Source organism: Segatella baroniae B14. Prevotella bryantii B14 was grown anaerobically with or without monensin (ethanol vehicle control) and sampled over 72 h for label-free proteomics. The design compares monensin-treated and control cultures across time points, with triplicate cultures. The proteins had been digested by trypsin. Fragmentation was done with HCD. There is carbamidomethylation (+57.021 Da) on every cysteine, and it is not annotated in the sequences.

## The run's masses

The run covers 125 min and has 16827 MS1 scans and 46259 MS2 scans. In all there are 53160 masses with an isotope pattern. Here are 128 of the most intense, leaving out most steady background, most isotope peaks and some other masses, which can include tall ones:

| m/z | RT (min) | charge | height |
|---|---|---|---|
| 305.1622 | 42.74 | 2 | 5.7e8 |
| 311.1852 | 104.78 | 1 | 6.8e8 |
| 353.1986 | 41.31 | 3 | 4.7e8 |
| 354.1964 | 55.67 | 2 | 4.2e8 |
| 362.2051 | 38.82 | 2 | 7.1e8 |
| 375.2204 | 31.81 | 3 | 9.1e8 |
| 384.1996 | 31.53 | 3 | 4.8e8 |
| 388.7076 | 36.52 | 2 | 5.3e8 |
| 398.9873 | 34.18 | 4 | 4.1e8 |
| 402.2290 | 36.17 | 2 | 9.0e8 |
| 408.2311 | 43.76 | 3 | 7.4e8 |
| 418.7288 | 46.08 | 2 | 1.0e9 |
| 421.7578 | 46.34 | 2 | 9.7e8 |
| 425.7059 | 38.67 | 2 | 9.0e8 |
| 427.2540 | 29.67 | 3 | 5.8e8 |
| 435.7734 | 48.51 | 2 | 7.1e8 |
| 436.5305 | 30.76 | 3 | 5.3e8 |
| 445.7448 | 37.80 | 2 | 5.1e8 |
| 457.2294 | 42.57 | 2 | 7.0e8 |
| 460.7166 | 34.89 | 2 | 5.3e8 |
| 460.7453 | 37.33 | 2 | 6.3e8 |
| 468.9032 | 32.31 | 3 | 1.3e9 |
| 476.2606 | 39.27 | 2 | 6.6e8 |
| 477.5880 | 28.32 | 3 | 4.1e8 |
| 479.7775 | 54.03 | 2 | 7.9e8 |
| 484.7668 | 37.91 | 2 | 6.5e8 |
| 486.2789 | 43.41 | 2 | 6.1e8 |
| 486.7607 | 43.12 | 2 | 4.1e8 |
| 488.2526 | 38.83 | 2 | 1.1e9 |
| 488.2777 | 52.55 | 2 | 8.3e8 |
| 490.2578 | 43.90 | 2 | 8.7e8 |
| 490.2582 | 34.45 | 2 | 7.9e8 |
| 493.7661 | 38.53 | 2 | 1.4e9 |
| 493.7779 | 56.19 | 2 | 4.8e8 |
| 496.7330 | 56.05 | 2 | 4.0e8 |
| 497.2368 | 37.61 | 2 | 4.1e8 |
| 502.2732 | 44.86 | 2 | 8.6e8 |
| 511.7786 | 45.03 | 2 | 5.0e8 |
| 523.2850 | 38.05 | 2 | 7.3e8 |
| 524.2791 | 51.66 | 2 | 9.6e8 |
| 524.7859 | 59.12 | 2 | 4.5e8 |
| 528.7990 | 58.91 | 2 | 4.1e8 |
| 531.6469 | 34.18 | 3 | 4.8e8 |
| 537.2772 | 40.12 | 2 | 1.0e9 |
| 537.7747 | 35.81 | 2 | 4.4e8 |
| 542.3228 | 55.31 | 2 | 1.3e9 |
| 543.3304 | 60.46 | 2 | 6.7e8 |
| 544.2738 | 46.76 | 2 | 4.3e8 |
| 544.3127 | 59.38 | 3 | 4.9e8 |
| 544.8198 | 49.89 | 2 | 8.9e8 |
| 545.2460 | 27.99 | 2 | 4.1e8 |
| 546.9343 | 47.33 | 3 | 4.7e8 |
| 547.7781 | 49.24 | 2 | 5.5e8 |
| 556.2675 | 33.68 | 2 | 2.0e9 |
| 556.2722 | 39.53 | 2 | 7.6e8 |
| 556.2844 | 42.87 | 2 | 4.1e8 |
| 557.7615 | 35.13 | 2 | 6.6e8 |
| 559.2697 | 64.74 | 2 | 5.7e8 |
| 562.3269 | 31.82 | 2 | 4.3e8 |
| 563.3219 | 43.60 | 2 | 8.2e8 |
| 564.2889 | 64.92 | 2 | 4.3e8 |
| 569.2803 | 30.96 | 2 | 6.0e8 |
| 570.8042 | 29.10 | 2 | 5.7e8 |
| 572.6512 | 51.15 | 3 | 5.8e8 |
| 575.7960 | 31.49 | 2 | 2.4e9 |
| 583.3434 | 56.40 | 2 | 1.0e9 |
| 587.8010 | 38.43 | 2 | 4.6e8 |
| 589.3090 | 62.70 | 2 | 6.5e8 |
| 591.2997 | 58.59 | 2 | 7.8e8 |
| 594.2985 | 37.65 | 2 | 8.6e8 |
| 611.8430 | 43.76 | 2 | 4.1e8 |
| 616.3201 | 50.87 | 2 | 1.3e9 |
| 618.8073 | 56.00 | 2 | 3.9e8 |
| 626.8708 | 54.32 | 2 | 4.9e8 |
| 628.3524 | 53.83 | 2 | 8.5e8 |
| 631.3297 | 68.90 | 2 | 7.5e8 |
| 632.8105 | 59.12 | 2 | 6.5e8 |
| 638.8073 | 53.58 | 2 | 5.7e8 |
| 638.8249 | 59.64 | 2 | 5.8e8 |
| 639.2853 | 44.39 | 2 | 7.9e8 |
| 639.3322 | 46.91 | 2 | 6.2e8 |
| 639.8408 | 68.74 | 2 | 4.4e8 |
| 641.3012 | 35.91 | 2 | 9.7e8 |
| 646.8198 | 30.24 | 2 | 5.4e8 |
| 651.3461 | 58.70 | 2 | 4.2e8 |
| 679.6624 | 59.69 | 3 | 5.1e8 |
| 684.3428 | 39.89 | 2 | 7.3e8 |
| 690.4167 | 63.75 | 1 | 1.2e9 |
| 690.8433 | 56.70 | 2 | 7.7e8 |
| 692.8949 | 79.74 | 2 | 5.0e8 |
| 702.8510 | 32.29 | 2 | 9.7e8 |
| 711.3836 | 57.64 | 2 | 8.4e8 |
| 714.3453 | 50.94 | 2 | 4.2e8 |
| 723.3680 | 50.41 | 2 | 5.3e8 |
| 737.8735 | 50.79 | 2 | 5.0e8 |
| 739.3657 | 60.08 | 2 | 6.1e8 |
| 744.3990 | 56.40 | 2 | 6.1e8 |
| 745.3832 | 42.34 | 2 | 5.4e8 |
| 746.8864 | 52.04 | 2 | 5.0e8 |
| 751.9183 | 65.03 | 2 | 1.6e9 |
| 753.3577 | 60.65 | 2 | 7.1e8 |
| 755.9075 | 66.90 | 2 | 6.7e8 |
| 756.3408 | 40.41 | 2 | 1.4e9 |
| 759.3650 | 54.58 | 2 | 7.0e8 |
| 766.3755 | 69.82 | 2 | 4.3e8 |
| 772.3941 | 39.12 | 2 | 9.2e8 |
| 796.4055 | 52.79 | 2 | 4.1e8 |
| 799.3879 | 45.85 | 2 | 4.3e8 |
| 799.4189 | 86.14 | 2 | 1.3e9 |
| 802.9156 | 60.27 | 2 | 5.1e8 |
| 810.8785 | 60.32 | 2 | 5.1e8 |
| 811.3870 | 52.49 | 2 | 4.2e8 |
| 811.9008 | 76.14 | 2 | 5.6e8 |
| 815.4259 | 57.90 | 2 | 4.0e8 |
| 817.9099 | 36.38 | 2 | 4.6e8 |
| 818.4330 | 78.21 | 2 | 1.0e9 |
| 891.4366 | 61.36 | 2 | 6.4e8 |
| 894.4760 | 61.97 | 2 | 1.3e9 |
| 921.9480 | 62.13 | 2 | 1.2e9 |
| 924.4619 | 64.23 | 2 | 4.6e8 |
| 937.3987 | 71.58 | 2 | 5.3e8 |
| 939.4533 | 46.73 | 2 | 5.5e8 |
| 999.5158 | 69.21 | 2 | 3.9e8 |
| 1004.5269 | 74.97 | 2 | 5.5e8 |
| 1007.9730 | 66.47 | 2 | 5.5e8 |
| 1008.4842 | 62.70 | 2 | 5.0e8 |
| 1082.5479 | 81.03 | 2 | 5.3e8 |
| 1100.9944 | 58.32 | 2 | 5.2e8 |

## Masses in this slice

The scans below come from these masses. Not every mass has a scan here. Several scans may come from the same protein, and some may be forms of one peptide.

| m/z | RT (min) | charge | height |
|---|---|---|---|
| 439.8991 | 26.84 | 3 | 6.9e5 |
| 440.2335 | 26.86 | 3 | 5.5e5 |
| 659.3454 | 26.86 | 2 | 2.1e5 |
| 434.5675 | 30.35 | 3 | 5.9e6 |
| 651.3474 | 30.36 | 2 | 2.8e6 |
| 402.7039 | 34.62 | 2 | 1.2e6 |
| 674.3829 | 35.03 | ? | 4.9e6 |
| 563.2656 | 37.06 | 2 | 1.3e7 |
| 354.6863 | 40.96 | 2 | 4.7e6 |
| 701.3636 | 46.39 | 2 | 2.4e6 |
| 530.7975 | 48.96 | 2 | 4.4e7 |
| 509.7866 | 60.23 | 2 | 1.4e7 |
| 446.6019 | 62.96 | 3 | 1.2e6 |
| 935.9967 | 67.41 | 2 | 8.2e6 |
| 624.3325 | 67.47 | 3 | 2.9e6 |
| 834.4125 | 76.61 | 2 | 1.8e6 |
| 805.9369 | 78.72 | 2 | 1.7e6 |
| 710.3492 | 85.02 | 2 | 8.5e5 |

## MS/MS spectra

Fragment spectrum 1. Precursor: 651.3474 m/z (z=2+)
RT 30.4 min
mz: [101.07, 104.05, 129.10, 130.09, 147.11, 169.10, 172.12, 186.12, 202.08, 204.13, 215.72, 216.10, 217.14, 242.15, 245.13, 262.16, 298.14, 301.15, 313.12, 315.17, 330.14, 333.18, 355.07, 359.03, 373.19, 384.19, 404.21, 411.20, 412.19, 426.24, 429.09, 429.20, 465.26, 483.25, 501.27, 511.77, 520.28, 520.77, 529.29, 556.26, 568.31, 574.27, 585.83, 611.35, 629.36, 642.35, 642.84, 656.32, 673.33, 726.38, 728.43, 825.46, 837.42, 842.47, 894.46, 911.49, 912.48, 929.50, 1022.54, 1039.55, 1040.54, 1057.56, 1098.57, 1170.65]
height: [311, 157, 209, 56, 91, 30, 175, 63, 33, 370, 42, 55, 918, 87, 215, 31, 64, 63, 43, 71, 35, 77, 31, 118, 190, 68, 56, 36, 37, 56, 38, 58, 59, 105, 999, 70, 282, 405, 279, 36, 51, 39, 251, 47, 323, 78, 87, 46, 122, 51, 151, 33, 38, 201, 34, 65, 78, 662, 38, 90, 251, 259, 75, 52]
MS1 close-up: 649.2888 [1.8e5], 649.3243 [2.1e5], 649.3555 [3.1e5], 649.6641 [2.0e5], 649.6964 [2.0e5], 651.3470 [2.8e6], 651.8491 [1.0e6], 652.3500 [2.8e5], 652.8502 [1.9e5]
First choice: MLQSNVKPAEGK
Reliability: secure
Source protein: Putative Myo-inositol-1-phosphate synthase (PBR_0468, D8DUI8, Segatella baroniae)
Peaks accounted for:
- y1, 147.11
- y2, 204.13
- y3, 333.18
- y4, 404.21
- y5, 501.27
- y6, 629.36
- y7, 728.43
- y8, 842.47
- y9, 929.50
- y9^2, 465.26
- y10, 1057.56
- y10^2, 529.29
- y11, 1170.65
- y11^2, 585.83
- b2, 245.13
- b3, 373.19
- b5, 574.27
- b6, 673.33
- y1-18, 129.10
- y1-17, 130.09
- y2-18, 186.12
- y3-18, 315.17
- y5-18, 483.25
- y6-18, 611.35
- y9-18, 911.49
- y9-17, 912.48
- y10-18, 1039.55
- y10-17, 1040.54
- y10-18^2, 520.28
- y10-17^2, 520.77
- b5-18, 556.26
- a2, 217.14
- p-18^2, 642.35
- p-17^2, 642.84
- PA internal, 169.10
- SN internal, 202.08
- QS internal, 216.10
- LQ internal, 242.15
- PAE internal, 298.14
- SNV internal, 301.15
- QSN internal, 330.14
- KPAE internal, 426.24
- Imm-Q, 101.07
- Imm-M, 104.05

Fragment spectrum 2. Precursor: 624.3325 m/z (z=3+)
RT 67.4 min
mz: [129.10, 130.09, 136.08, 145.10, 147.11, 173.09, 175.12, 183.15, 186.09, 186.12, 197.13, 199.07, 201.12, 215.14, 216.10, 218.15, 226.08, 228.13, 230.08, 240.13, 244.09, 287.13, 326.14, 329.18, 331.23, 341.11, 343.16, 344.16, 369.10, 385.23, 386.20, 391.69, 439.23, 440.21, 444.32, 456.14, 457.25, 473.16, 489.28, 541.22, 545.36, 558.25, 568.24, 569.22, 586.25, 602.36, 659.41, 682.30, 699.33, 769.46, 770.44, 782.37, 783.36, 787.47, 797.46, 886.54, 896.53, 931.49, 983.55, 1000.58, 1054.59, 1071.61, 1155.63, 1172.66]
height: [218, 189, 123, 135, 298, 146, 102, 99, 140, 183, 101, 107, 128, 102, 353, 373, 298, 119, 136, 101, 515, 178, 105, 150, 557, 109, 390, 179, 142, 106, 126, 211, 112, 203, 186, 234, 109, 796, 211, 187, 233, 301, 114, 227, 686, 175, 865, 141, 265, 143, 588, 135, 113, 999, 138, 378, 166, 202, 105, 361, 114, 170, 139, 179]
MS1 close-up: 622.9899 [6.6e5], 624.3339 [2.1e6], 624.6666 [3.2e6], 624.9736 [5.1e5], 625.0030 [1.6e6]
First choice: NENDIITANVQNTILAK
Reliability: secure
Source protein: Uncharacterized protein (PBR_0863, D8E0N6, Segatella baroniae)
Peaks accounted for:
- y1, 147.11
- y2, 218.15
- y3, 331.23
- y4, 444.32
- y5, 545.36
- y6, 659.41
- y7, 787.47
- y8, 886.54
- y9, 1000.58
- y10, 1071.61
- y11, 1172.66
- b2, 244.09
- b4, 473.16
- b5, 586.25
- b6, 699.33
- y1-18, 129.10
- y1-17, 130.09
- y2-17, 201.12
- y7-18, 769.46
- y7-17, 770.44
- y7-18^2, 385.23
- y9-17, 983.55
- y10-17, 1054.59
- y11-17, 1155.63
- b2-18, 226.08
- b3-17, 341.11
- b4-17, 456.14
- b5-18, 568.24
- b5-17, 569.22
- b6-17, 682.30
- b7-18, 782.37
- b7-17, 783.36
- a2, 216.10
- a5, 558.25
- TA-28 internal, 145.10
- TA internal, 173.09
- AN internal, 186.09
- IT-18 internal, 197.13
- IT internal, 215.14
- VQ internal, 228.13
- ND internal, 230.08
- TAN internal, 287.13
- QNT-18 internal, 326.14
- NTI internal, 329.18
- NDI internal, 343.16
- QNT internal, 344.16
- TANV internal, 386.20

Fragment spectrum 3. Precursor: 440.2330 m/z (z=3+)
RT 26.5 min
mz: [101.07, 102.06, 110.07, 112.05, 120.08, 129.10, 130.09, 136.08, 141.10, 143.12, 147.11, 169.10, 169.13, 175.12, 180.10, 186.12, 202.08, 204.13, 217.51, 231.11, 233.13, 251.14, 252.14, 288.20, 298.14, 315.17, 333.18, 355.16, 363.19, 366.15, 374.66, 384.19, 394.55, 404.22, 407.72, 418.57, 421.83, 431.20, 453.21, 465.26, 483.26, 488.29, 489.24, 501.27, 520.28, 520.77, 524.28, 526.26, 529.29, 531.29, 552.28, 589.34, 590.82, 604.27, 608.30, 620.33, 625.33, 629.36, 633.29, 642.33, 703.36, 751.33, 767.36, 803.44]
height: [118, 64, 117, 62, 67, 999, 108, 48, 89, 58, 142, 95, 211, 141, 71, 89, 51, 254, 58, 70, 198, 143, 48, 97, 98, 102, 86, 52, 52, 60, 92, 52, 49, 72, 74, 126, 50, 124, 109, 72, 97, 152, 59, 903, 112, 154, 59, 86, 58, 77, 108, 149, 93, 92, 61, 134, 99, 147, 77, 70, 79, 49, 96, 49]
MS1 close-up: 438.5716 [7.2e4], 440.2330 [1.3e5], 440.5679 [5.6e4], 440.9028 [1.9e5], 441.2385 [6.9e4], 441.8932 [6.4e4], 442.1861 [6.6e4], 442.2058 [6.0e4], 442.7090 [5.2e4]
First choice: M[Oxidation]LQSNVKPAEGK with an M+1 precursor
Reliability: secure
Source protein: Putative Myo-inositol-1-phosphate synthase (PBR_0468, D8DUI8, Segatella baroniae)
Peaks accounted for:
- y1, 147.11
- y2, 204.13
- y3, 333.18
- y4, 404.22
- y5, 501.27
- y5^2, 251.14
- y6, 629.36
- y9^2, 465.26
- y1-18, 129.10
- y1-17, 130.09
- y2-18, 186.12
- y3-18, 315.17
- y5-18, 483.26
- y10-18^2, 520.28
- y10-17^2, 520.77
- b5-64, 526.26
- b6-64, 625.33
- a2, 233.13
- p-64^3, 418.57
- PAE internal, 298.14
- Imm-Q, 101.07
- Imm-E, 102.06

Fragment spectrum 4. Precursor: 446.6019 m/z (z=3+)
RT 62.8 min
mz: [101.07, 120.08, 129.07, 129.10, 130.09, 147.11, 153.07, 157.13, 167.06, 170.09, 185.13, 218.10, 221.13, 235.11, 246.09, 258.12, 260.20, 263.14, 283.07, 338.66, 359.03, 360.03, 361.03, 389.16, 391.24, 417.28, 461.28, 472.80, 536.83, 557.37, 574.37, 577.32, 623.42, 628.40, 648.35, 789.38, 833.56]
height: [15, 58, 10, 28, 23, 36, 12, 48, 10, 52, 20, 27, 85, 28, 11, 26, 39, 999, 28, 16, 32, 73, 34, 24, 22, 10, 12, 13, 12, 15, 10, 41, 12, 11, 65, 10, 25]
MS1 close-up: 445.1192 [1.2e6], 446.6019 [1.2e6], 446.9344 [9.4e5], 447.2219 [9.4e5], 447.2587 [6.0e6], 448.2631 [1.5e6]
First choice: TFQQPLHIILK
Reliability: probable
Source protein: Uncharacterized protein (PBR_0863, D8E0N6, Segatella baroniae)
Peaks accounted for:
- y1, 147.11
- y2, 260.20
- y5, 623.42
- y7, 833.56
- y7^2, 417.28
- y1-18, 129.10
- y1-17, 130.09
- y8-17^2, 472.80
- y9-17^2, 536.83
- a2, 221.13
- Imm-Q, 101.07
- Imm-F, 120.08

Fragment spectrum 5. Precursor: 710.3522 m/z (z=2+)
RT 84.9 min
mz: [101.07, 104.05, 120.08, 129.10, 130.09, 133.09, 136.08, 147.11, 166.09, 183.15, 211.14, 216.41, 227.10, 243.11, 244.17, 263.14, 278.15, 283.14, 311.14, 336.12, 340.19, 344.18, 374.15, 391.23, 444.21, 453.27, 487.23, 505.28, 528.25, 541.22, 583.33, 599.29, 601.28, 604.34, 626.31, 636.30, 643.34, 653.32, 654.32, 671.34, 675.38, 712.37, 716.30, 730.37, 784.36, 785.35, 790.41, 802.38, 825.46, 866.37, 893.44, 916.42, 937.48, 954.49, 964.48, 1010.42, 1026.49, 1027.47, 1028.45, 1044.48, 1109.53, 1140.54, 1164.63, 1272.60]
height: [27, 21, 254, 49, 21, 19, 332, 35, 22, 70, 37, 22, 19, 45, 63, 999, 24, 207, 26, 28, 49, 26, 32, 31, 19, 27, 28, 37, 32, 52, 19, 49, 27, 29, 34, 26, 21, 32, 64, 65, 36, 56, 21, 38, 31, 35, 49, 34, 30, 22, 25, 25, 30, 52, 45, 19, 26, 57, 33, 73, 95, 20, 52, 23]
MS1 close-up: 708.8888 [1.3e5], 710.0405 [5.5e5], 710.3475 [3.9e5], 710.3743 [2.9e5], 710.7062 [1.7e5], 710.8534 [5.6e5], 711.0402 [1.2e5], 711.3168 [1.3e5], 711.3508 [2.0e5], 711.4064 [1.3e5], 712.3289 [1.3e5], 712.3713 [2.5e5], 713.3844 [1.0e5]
First choice: AGSLDNLMNQIPF
Reliability: secure
Source protein: Uncharacterized protein (PBR_0863, D8E0N6, Segatella baroniae)
Peaks accounted for:
- y1, 166.09
- y2, 263.14
- b5, 444.21
- b7, 671.34
- b8, 802.38
- b9, 916.42
- b10, 1044.48
- b6-17, 541.22
- b7-18, 653.32
- b7-17, 654.32
- b8-18, 784.36
- b8-17, 785.35
- b11-17, 1140.54
- a2, 101.07
- IP-28 internal, 183.15
- IP internal, 211.14
- NQ internal, 243.11
- MNQ internal, 374.15
- LMNQ internal, 487.23
- Imm-M, 104.05
- Imm-F, 120.08

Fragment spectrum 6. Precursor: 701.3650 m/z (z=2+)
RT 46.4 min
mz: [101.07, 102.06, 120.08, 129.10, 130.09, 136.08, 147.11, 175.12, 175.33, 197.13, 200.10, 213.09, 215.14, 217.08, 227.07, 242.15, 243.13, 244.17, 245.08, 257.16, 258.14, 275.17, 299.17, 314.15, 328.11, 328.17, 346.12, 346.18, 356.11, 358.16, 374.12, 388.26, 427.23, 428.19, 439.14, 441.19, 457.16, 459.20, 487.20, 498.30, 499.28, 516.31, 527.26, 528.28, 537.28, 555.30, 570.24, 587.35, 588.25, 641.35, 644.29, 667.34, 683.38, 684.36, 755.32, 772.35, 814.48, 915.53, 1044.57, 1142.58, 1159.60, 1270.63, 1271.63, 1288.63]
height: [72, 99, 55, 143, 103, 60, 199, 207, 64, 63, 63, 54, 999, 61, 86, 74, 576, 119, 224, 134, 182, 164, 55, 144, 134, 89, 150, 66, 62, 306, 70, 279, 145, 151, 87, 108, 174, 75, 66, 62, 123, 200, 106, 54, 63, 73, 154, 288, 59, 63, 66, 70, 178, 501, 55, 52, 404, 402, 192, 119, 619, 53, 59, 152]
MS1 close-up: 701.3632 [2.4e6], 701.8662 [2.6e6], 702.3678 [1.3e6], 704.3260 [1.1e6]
First choice: IEDETINAQLQK
Reliability: secure
Source protein: Methionine--tRNA ligase (metG, D8DXF8, Segatella baroniae)
Peaks accounted for:
- y1, 147.11
- y2, 275.17
- y3, 388.26
- y4, 516.31
- y5, 587.35
- y7, 814.48
- y8, 915.53
- y9, 1044.57
- y10, 1159.60
- y11, 1288.63
- b2, 243.13
- b3, 358.16
- b4, 487.20
- b5, 588.25
- y1-18, 129.10
- y1-17, 130.09
- y2-18, 257.16
- y2-17, 258.14
- y4-18, 498.30
- y4-17, 499.28
- y10-17, 1142.58
- y11-18, 1270.63
- b5-18, 570.24
- a2, 215.14
- AQ internal, 200.10
- ED-28 internal, 217.08
- ED-18 internal, 227.07
- QL internal, 242.15
- ED internal, 245.08
- INA internal, 299.17
- NAQ internal, 314.15
- DET-18 internal, 328.11
- DET internal, 346.12
- EDE-18 internal, 356.11
- EDE internal, 374.12
- INAQ internal, 427.23
- Imm-Q, 101.07
- Imm-E, 102.06
- y11-18 iso1, 1271.63

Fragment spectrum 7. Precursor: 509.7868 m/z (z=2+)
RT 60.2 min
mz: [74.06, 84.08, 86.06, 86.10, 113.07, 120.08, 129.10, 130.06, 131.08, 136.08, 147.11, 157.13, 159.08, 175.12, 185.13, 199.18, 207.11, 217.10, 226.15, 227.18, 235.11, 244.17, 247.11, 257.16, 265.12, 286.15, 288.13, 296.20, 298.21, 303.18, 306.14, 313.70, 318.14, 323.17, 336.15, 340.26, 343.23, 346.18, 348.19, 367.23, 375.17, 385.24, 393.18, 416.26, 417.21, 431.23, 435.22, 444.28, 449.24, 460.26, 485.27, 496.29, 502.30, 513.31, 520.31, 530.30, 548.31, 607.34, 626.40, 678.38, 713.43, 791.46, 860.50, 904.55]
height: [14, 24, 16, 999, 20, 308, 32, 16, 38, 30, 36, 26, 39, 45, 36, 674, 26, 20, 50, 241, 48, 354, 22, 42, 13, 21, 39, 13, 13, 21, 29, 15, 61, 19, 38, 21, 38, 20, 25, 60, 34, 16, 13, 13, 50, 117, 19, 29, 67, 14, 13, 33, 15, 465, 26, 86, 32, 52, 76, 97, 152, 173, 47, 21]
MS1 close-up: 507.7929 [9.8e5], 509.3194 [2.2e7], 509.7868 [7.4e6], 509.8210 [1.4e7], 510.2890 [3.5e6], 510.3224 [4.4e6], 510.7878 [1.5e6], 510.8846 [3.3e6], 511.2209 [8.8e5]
First choice: GTFSLPIQR
Reliability: secure
Source protein: Uncharacterized protein (PBR_0863, D8E0N6, Segatella baroniae)
Peaks accounted for:
- y1, 175.12
- y2, 303.18
- y3, 416.26
- y4, 513.31
- y4^2, 257.16
- y5, 626.40
- y5^2, 313.70
- y6, 713.43
- y7, 860.50
- b2, 159.08
- b3, 306.14
- b4, 393.18
- y2-17, 286.15
- y4-17, 496.29
- b3-18, 288.13
- b4-18, 375.17
- a2, 131.08
- FS-28 internal, 207.11
- FS-18 internal, 217.10
- FS internal, 235.11
- TFS-18 internal, 318.14
- TFS internal, 336.15
- FSL internal, 348.19
- TFSL internal, 449.24
- Imm-T, 74.06
- Imm-L/I, 86.10
- Imm-F, 120.08

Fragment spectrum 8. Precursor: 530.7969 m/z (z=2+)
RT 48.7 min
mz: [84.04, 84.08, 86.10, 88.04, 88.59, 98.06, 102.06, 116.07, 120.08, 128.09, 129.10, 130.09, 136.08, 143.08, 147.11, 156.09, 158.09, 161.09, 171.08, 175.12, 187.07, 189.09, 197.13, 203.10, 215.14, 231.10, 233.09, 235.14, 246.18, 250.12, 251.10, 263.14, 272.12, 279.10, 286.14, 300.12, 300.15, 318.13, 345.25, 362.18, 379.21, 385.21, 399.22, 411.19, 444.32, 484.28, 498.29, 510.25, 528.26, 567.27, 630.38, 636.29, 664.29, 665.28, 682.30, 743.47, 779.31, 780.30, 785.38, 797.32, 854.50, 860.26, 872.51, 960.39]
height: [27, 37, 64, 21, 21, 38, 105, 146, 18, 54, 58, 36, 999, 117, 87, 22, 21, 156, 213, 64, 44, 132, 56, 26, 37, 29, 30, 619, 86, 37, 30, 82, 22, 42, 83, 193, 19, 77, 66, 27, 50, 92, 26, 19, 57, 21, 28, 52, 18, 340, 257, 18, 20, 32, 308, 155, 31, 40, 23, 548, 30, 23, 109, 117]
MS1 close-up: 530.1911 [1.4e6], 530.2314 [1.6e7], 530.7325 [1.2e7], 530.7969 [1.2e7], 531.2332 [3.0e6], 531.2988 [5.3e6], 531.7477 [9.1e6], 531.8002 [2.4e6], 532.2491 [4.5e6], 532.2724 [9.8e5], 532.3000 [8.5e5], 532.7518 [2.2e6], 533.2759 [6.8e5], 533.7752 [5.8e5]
First choice: STEIGEVVVK
Reliability: secure
Source protein: Uncharacterized protein (PBR_0863, D8E0N6, Segatella baroniae)
Peaks accounted for:
- y1, 147.11
- y2, 246.18
- y3, 345.25
- y4, 444.32
- y6, 630.38
- y7, 743.47
- y8, 872.51
- b2, 189.09
- b3, 318.13
- y1-18, 129.10
- y1-17, 130.09
- y8-18, 854.50
- b2-18, 171.08
- b3-18, 300.12
- a2, 161.09
- GEV internal, 286.14
- EIG internal, 300.15
- GEVV internal, 385.21
- IGEV internal, 399.22
- Imm-E-18, 84.04
- Imm-K-17, 84.08
- Imm-L/I, 86.10
- Imm-E, 102.06
Probably mixed in: VYDDGMGFR (2+, m/z 530.23): y1 175.12, b2 263.14, y3 379.21, y4 510.25, y5 567.27, y6 682.30, y7 797.32, y8 960.39

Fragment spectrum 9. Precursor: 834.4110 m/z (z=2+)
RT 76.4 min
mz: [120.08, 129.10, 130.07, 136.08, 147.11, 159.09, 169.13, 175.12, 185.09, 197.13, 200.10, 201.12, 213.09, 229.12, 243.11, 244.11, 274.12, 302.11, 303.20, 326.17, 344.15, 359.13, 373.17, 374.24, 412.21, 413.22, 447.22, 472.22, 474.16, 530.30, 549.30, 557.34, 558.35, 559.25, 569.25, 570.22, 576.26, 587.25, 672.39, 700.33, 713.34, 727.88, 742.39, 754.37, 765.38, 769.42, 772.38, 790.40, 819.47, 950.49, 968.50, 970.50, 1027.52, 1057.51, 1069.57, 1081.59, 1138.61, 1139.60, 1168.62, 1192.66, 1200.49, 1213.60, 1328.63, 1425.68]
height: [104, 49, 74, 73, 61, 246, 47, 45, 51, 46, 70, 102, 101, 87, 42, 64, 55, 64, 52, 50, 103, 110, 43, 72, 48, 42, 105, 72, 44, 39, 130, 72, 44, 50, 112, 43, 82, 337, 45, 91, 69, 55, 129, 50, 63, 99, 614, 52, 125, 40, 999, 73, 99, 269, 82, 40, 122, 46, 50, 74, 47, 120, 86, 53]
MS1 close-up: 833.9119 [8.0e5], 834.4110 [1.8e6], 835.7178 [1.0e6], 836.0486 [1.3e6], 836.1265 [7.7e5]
First choice: DLDWGIPVPVEGADGK
Reliability: probable
Source protein: Methionine--tRNA ligase (metG, D8DXF8, Segatella baroniae)
Peaks accounted for:
- y1, 147.11
- y5, 447.22
- y6, 576.26
- y8, 772.38
- y10, 968.50
- y11, 1081.59
- y12, 1138.61
- b2, 229.12
- b3, 344.15
- b5, 587.25
- b6, 700.33
- y1-18, 129.10
- y4-17, 373.17
- y8-18, 754.37
- y10-18, 950.49
- a2, 201.12
- a5, 559.25
- PV-28 internal, 169.13
- PV internal, 197.13
- WG internal, 244.11
- PVE internal, 326.17
- DWG internal, 359.13
- LDWG internal, 472.22
- Imm-W, 159.09

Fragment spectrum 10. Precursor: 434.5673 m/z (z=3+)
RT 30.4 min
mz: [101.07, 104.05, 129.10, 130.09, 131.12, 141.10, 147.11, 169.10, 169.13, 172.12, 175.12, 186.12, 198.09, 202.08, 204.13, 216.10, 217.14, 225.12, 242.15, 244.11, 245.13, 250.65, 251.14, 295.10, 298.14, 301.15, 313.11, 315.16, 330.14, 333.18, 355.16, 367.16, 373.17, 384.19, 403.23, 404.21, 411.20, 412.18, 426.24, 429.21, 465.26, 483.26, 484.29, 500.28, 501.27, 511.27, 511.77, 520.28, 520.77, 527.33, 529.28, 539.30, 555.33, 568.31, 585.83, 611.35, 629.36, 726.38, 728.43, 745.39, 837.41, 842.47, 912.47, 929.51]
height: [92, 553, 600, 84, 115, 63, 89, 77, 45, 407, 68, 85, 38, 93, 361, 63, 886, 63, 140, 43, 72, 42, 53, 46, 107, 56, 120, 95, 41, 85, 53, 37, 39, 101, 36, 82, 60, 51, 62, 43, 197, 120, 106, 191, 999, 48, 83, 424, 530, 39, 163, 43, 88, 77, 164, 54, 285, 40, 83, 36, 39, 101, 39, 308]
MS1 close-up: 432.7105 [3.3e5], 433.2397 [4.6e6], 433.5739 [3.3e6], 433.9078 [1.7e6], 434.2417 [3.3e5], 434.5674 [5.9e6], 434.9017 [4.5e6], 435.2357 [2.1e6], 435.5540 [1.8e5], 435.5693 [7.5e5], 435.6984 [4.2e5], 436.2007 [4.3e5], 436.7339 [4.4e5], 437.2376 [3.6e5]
The same neutral mass as scan 1, in a different charge state and at about the same time. The peaks in common include that scan's y5, y6, y7, y8, y9, y9^2, y10^2 and y11^2.
First choice: MLQSNVKPAEGK
Reliability: secure
Source protein: Putative Myo-inositol-1-phosphate synthase (PBR_0468, D8DUI8, Segatella baroniae)
Peaks accounted for:
- y1, 147.11
- y2, 204.13
- y3, 333.18
- y4, 404.21
- y5, 501.27
- y6, 629.36
- y7, 728.43
- y8, 842.47
- y9, 929.51
- y9^2, 465.26
- y10^2, 529.28
- y11^2, 585.83
- b2, 245.13
- y1-18, 129.10
- y1-17, 130.09
- y2-18, 186.12
- y3-18, 315.16
- y5-18, 483.26
- y6-18, 611.35
- y9-17, 912.47
- y10-18^2, 520.28
- y10-17^2, 520.77
- a2, 217.14
- PA-28 internal, 141.10
- PA internal, 169.10
- QS-18 internal, 198.09
- SN internal, 202.08
- QS internal, 216.10
- LQ internal, 242.15
- PAE internal, 298.14
- SNV internal, 301.15
- QSN internal, 330.14
- PAEG internal, 355.16
- KPAE internal, 426.24
- QSNV internal, 429.21
- Imm-Q, 101.07
- Imm-M, 104.05

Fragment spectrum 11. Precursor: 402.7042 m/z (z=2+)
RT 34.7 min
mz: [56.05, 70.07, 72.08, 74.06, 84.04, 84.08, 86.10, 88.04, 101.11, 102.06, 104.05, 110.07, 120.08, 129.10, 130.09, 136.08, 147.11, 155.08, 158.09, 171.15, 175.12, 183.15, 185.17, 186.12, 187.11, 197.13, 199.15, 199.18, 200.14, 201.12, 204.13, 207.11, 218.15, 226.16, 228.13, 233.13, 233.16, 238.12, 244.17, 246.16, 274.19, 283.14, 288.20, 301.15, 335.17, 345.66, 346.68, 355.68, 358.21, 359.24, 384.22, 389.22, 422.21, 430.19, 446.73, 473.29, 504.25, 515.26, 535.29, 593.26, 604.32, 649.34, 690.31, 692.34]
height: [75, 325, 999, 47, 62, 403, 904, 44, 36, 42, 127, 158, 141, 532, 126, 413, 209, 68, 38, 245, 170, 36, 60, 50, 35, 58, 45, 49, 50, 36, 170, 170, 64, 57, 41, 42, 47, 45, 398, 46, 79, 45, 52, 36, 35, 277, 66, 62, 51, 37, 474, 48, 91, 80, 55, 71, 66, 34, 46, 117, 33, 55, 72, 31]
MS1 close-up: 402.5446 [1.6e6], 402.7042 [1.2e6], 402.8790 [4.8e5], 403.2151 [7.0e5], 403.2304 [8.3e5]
First choice: EAMNLAR
Reliability: secure
Source protein: Methionine--tRNA ligase (metG, D8DXF8, Segatella baroniae)
Peaks accounted for:
- y1, 175.12
- y2, 246.16
- y3, 359.24
- y4, 473.29
- y5, 604.32
- y1-17, 158.09
- a1, 102.06
- Imm-E-18, 84.04
- Imm-L/I, 86.10
- Imm-M, 104.05

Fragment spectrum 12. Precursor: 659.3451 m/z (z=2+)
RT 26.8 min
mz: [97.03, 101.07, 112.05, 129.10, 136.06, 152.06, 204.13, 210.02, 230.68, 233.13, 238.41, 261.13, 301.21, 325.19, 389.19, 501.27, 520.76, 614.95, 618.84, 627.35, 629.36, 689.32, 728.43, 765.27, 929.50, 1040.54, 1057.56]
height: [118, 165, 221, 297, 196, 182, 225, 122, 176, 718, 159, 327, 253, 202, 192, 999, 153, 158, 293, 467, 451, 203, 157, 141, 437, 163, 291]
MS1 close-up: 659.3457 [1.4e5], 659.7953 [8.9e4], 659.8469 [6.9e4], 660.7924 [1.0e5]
Relative to scan 1, this peptide measures about 16.00 Da heavier. Shared peaks include scan 1's y2, y5, y6, y7, y9 and y10. Shifted by that mass: that scan's b2 to 261.13, b3 to 389.19, b6 to 689.32.
First choice: M[Oxidation]LQSNVKPAEGK
Reliability: secure
Source protein: Putative Myo-inositol-1-phosphate synthase (PBR_0468, D8DUI8, Segatella baroniae)
Peaks accounted for:
- y2, 204.13
- y5, 501.27
- y6, 629.36
- y7, 728.43
- y9, 929.50
- y10, 1057.56
- b2, 261.13
- b3, 389.19
- b6, 689.32
- y1-18, 129.10
- y10-17, 1040.54
- y10-17^2, 520.76
- b3-64, 325.19
- a2, 233.13
- Imm-Q, 101.07

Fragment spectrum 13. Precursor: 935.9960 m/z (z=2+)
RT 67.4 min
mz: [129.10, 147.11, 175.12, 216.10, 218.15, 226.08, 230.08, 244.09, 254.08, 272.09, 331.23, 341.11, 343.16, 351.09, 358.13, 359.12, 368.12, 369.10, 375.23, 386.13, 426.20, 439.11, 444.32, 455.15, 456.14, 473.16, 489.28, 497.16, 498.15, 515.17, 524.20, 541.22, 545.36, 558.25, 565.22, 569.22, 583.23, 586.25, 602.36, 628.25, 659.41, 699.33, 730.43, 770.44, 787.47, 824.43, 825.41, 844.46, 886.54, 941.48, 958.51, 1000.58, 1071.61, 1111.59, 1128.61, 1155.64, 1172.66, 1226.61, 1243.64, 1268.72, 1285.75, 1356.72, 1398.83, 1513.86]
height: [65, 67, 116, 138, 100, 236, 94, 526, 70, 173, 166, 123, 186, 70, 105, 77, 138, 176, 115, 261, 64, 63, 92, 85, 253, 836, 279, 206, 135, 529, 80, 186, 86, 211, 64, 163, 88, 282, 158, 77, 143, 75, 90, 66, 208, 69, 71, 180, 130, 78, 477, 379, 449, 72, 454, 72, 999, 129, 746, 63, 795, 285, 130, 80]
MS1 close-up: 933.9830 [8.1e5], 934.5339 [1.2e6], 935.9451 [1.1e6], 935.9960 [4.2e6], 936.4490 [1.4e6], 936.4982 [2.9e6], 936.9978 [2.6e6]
The same neutral mass as scan 2, in a different charge state and at about the same time. The peaks in common include that scan's y4, y5, y6, y7, y8, y9, y10 and y11.
First choice: NENDIITANVQNTILAK
Reliability: secure
Source protein: Uncharacterized protein (PBR_0863, D8E0N6, Segatella baroniae)
Peaks accounted for:
- y1, 147.11
- y2, 218.15
- y3, 331.23
- y4, 444.32
- y5, 545.36
- y6, 659.41
- y7, 787.47
- y8, 886.54
- y9, 1000.58
- y10, 1071.61
- y11, 1172.66
- y12, 1285.75
- y13, 1398.83
- y14, 1513.86
- b2, 244.09
- b3, 358.13
- b4, 473.16
- b5, 586.25
- b6, 699.33
- y1-18, 129.10
- y7-17, 770.44
- y11-17, 1155.64
- y12-17, 1268.72
- b2-18, 226.08
- b3-17, 341.11
- b4-18, 455.15
- b4-17, 456.14
- b5-17, 569.22
- a2, 216.10
- a5, 558.25
- ND internal, 230.08
- NDI internal, 343.16
- END internal, 359.12

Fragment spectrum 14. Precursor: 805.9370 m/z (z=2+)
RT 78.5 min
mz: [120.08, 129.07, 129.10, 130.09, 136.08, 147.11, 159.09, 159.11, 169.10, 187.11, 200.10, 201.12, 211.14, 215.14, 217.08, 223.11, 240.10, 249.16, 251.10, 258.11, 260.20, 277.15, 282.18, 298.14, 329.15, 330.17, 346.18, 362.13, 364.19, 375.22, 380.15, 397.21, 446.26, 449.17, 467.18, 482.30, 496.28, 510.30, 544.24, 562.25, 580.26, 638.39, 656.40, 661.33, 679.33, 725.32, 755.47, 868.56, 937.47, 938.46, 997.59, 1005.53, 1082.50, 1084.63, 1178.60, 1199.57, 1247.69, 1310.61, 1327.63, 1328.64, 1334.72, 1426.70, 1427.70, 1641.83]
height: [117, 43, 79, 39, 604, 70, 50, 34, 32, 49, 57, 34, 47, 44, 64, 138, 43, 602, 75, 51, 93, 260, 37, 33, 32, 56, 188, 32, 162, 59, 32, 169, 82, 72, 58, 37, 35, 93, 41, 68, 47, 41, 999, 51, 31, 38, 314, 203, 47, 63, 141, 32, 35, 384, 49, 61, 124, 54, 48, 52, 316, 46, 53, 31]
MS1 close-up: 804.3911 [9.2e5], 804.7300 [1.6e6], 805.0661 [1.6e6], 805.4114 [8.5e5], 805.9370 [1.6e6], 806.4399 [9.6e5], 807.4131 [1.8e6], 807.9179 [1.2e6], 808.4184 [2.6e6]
First choice: YLSYSEIVPLADLK
Reliability: secure
Source protein: Putative Myo-inositol-1-phosphate synthase (PBR_0468, D8DUI8, Segatella baroniae)
Peaks accounted for:
- y1, 147.11
- y2, 260.20
- y3, 375.22
- y4, 446.26
- y6, 656.40
- y7, 755.47
- y8, 868.56
- y9, 997.59
- y10, 1084.63
- y11, 1247.69
- y12, 1334.72
- b2, 277.15
- b3, 364.19
- y1-18, 129.10
- y1-17, 130.09
- y6-18, 638.39
- b3-18, 346.18
- b6-18, 725.32
- b8-18, 937.47
- a2, 249.16
- LS internal, 201.12
- PL internal, 211.14
- SE internal, 217.08
- SY-28 internal, 223.11
- SY internal, 251.10
- PLA internal, 282.18
- SEI internal, 330.17
- YSE-18 internal, 362.13
- YSE internal, 380.15
- PLAD internal, 397.21
- PLADL internal, 510.30
- Imm-Y, 136.08

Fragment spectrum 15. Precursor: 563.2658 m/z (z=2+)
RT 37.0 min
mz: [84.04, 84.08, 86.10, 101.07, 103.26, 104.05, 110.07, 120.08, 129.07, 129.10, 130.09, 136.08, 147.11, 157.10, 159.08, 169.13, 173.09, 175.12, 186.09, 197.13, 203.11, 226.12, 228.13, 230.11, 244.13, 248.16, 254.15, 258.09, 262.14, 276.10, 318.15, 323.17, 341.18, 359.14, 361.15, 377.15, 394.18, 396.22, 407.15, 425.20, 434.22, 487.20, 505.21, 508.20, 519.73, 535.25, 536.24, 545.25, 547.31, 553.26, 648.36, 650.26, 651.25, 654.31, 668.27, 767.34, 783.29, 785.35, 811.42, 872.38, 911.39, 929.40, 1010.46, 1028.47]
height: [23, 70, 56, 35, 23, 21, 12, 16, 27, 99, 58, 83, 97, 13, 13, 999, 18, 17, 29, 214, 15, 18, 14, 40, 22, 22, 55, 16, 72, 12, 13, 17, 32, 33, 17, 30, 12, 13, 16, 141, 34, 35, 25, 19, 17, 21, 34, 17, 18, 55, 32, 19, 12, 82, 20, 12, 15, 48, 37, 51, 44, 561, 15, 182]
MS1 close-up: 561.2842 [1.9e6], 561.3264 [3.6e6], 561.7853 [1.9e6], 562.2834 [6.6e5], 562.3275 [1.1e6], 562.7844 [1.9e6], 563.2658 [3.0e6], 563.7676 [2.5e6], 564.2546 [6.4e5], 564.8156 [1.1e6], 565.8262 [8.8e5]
First choice: PVGSMTQYDK
Reliability: secure
Source protein: Putative Myo-inositol-1-phosphate synthase (PBR_0468, D8DUI8, Segatella baroniae)
Peaks accounted for:
- y1, 147.11
- y2, 262.14
- y3, 425.20
- y4, 553.26
- y5, 654.31
- y6, 785.35
- y7, 872.38
- y8, 929.40
- y9, 1028.47
- b2, 197.13
- b3, 254.15
- b4, 341.18
- y1-18, 129.10
- y1-17, 130.09
- y2-18, 244.13
- y4-18, 535.25
- y4-17, 536.24
- y6-18, 767.34
- y8-18, 911.39
- y9-18, 1010.46
- b4-18, 323.17
- a2, 169.13
- VG internal, 157.10
- TQ internal, 230.11
- GSM-18 internal, 258.09
- GSM internal, 276.10
- MTQ internal, 361.15
- GSMT internal, 377.15
- TQYD internal, 508.20
- Imm-Q-17, 84.04
- Imm-K-17, 84.08
- Imm-Q, 101.07
- Imm-M, 104.05
- Imm-Y, 136.08

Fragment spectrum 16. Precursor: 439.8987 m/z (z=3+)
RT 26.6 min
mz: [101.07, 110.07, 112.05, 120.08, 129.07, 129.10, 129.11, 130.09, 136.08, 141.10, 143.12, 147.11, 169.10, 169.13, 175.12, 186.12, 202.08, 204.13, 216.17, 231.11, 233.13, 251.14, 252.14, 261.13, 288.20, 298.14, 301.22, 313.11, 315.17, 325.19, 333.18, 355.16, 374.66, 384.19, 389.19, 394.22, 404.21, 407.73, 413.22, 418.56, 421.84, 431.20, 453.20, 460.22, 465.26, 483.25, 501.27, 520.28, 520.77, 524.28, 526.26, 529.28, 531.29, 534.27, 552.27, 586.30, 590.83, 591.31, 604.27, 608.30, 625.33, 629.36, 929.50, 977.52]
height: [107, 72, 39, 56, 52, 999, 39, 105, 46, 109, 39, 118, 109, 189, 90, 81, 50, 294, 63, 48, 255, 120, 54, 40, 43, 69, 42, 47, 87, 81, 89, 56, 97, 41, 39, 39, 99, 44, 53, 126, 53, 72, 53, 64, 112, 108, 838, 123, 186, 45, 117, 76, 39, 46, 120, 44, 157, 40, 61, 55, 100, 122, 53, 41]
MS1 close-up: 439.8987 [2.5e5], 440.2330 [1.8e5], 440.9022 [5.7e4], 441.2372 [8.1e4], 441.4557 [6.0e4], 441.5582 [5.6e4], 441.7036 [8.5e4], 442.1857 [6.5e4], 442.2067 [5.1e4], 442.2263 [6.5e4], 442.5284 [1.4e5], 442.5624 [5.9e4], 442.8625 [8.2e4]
Same neutral mass as scan 12, at another charge and at about the same time. Shared peaks include that scan's b2, b3, y2, y5, y6 and y9.
First choice: M[Oxidation]LQSNVKPAEGK
Reliability: secure
Source protein: Putative Myo-inositol-1-phosphate synthase (PBR_0468, D8DUI8, Segatella baroniae)
Peaks accounted for:
- y1, 147.11
- y2, 204.13
- y3, 333.18
- y4, 404.21
- y5, 501.27
- y5^2, 251.14
- y6, 629.36
- y9, 929.50
- y9^2, 465.26
- y10^2, 529.28
- b2, 261.13
- b3, 389.19
- b11^2, 586.30
- y1-18, 129.10
- y1-17, 130.09
- y2-18, 186.12
- y3-18, 315.17
- y5-18, 483.25
- y10-18^2, 520.28
- y10-17^2, 520.77
- b3-64, 325.19
- b5-64, 526.26
- b6-64, 625.33
- a2, 233.13
- p-64^3, 418.56
- PA-28 internal, 141.10
- PA internal, 169.10
- SN internal, 202.08
- PAE internal, 298.14
- PAEG internal, 355.16
- Imm-Q, 101.07

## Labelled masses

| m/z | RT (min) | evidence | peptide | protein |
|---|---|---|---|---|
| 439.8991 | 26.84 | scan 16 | M[Oxidation]LQSNVKPAEGK | Putative Myo-inositol-1-phosphate synthase (D8DUI8) |
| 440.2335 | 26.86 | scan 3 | M[Oxidation]LQSNVKPAEGK with an M+1 precursor | Putative Myo-inositol-1-phosphate synthase (D8DUI8) |
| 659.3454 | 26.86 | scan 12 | M[Oxidation]LQSNVKPAEGK | Putative Myo-inositol-1-phosphate synthase (D8DUI8) |
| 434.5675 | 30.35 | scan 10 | MLQSNVKPAEGK | Putative Myo-inositol-1-phosphate synthase (D8DUI8) |
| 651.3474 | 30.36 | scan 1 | MLQSNVKPAEGK | Putative Myo-inositol-1-phosphate synthase (D8DUI8) |
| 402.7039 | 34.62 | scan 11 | EAMNLAR | metG |
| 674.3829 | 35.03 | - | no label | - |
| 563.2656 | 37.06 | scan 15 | PVGSMTQYDK | Putative Myo-inositol-1-phosphate synthase (D8DUI8) |
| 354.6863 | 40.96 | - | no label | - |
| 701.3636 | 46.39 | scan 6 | IEDETINAQLQK | metG |
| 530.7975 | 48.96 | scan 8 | STEIGEVVVK | Uncharacterized protein (D8E0N6) |
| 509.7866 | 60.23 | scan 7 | GTFSLPIQR | Uncharacterized protein (D8E0N6) |
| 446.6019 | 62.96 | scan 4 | TFQQPLHIILK | Uncharacterized protein (D8E0N6) |
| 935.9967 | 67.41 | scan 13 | NENDIITANVQNTILAK | Uncharacterized protein (D8E0N6) |
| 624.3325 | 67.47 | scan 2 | NENDIITANVQNTILAK | Uncharacterized protein (D8E0N6) |
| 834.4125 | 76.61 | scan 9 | DLDWGIPVPVEGADGK | metG |
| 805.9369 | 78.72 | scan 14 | YLSYSEIVPLADLK | Putative Myo-inositol-1-phosphate synthase (D8DUI8) |
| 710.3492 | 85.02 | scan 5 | AGSLDNLMNQIPF | Uncharacterized protein (D8E0N6) |

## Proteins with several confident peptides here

- Scans 1, 3, 10, 12, 14, 15 and 16: 3 peptides of Putative Myo-inositol-1-phosphate synthase (PBR_0468, D8DUI8, Segatella baroniae). These scans cover residues 1-12, 41-50 and 61-74 of its 435 residues.
- Scans 2, 4, 5, 7, 8 and 13: 5 peptides of Uncharacterized protein (PBR_0863, D8E0N6, Segatella baroniae). These scans cover residues 61-69, 93-103, 106-115 and 123-152 of its 174 residues.
- Scans 6, 9 and 11: 3 peptides of Methionine--tRNA ligase (metG, D8DXF8, Segatella baroniae). These scans cover residues 239-254, 455-461 and 548-559 of its 691 residues.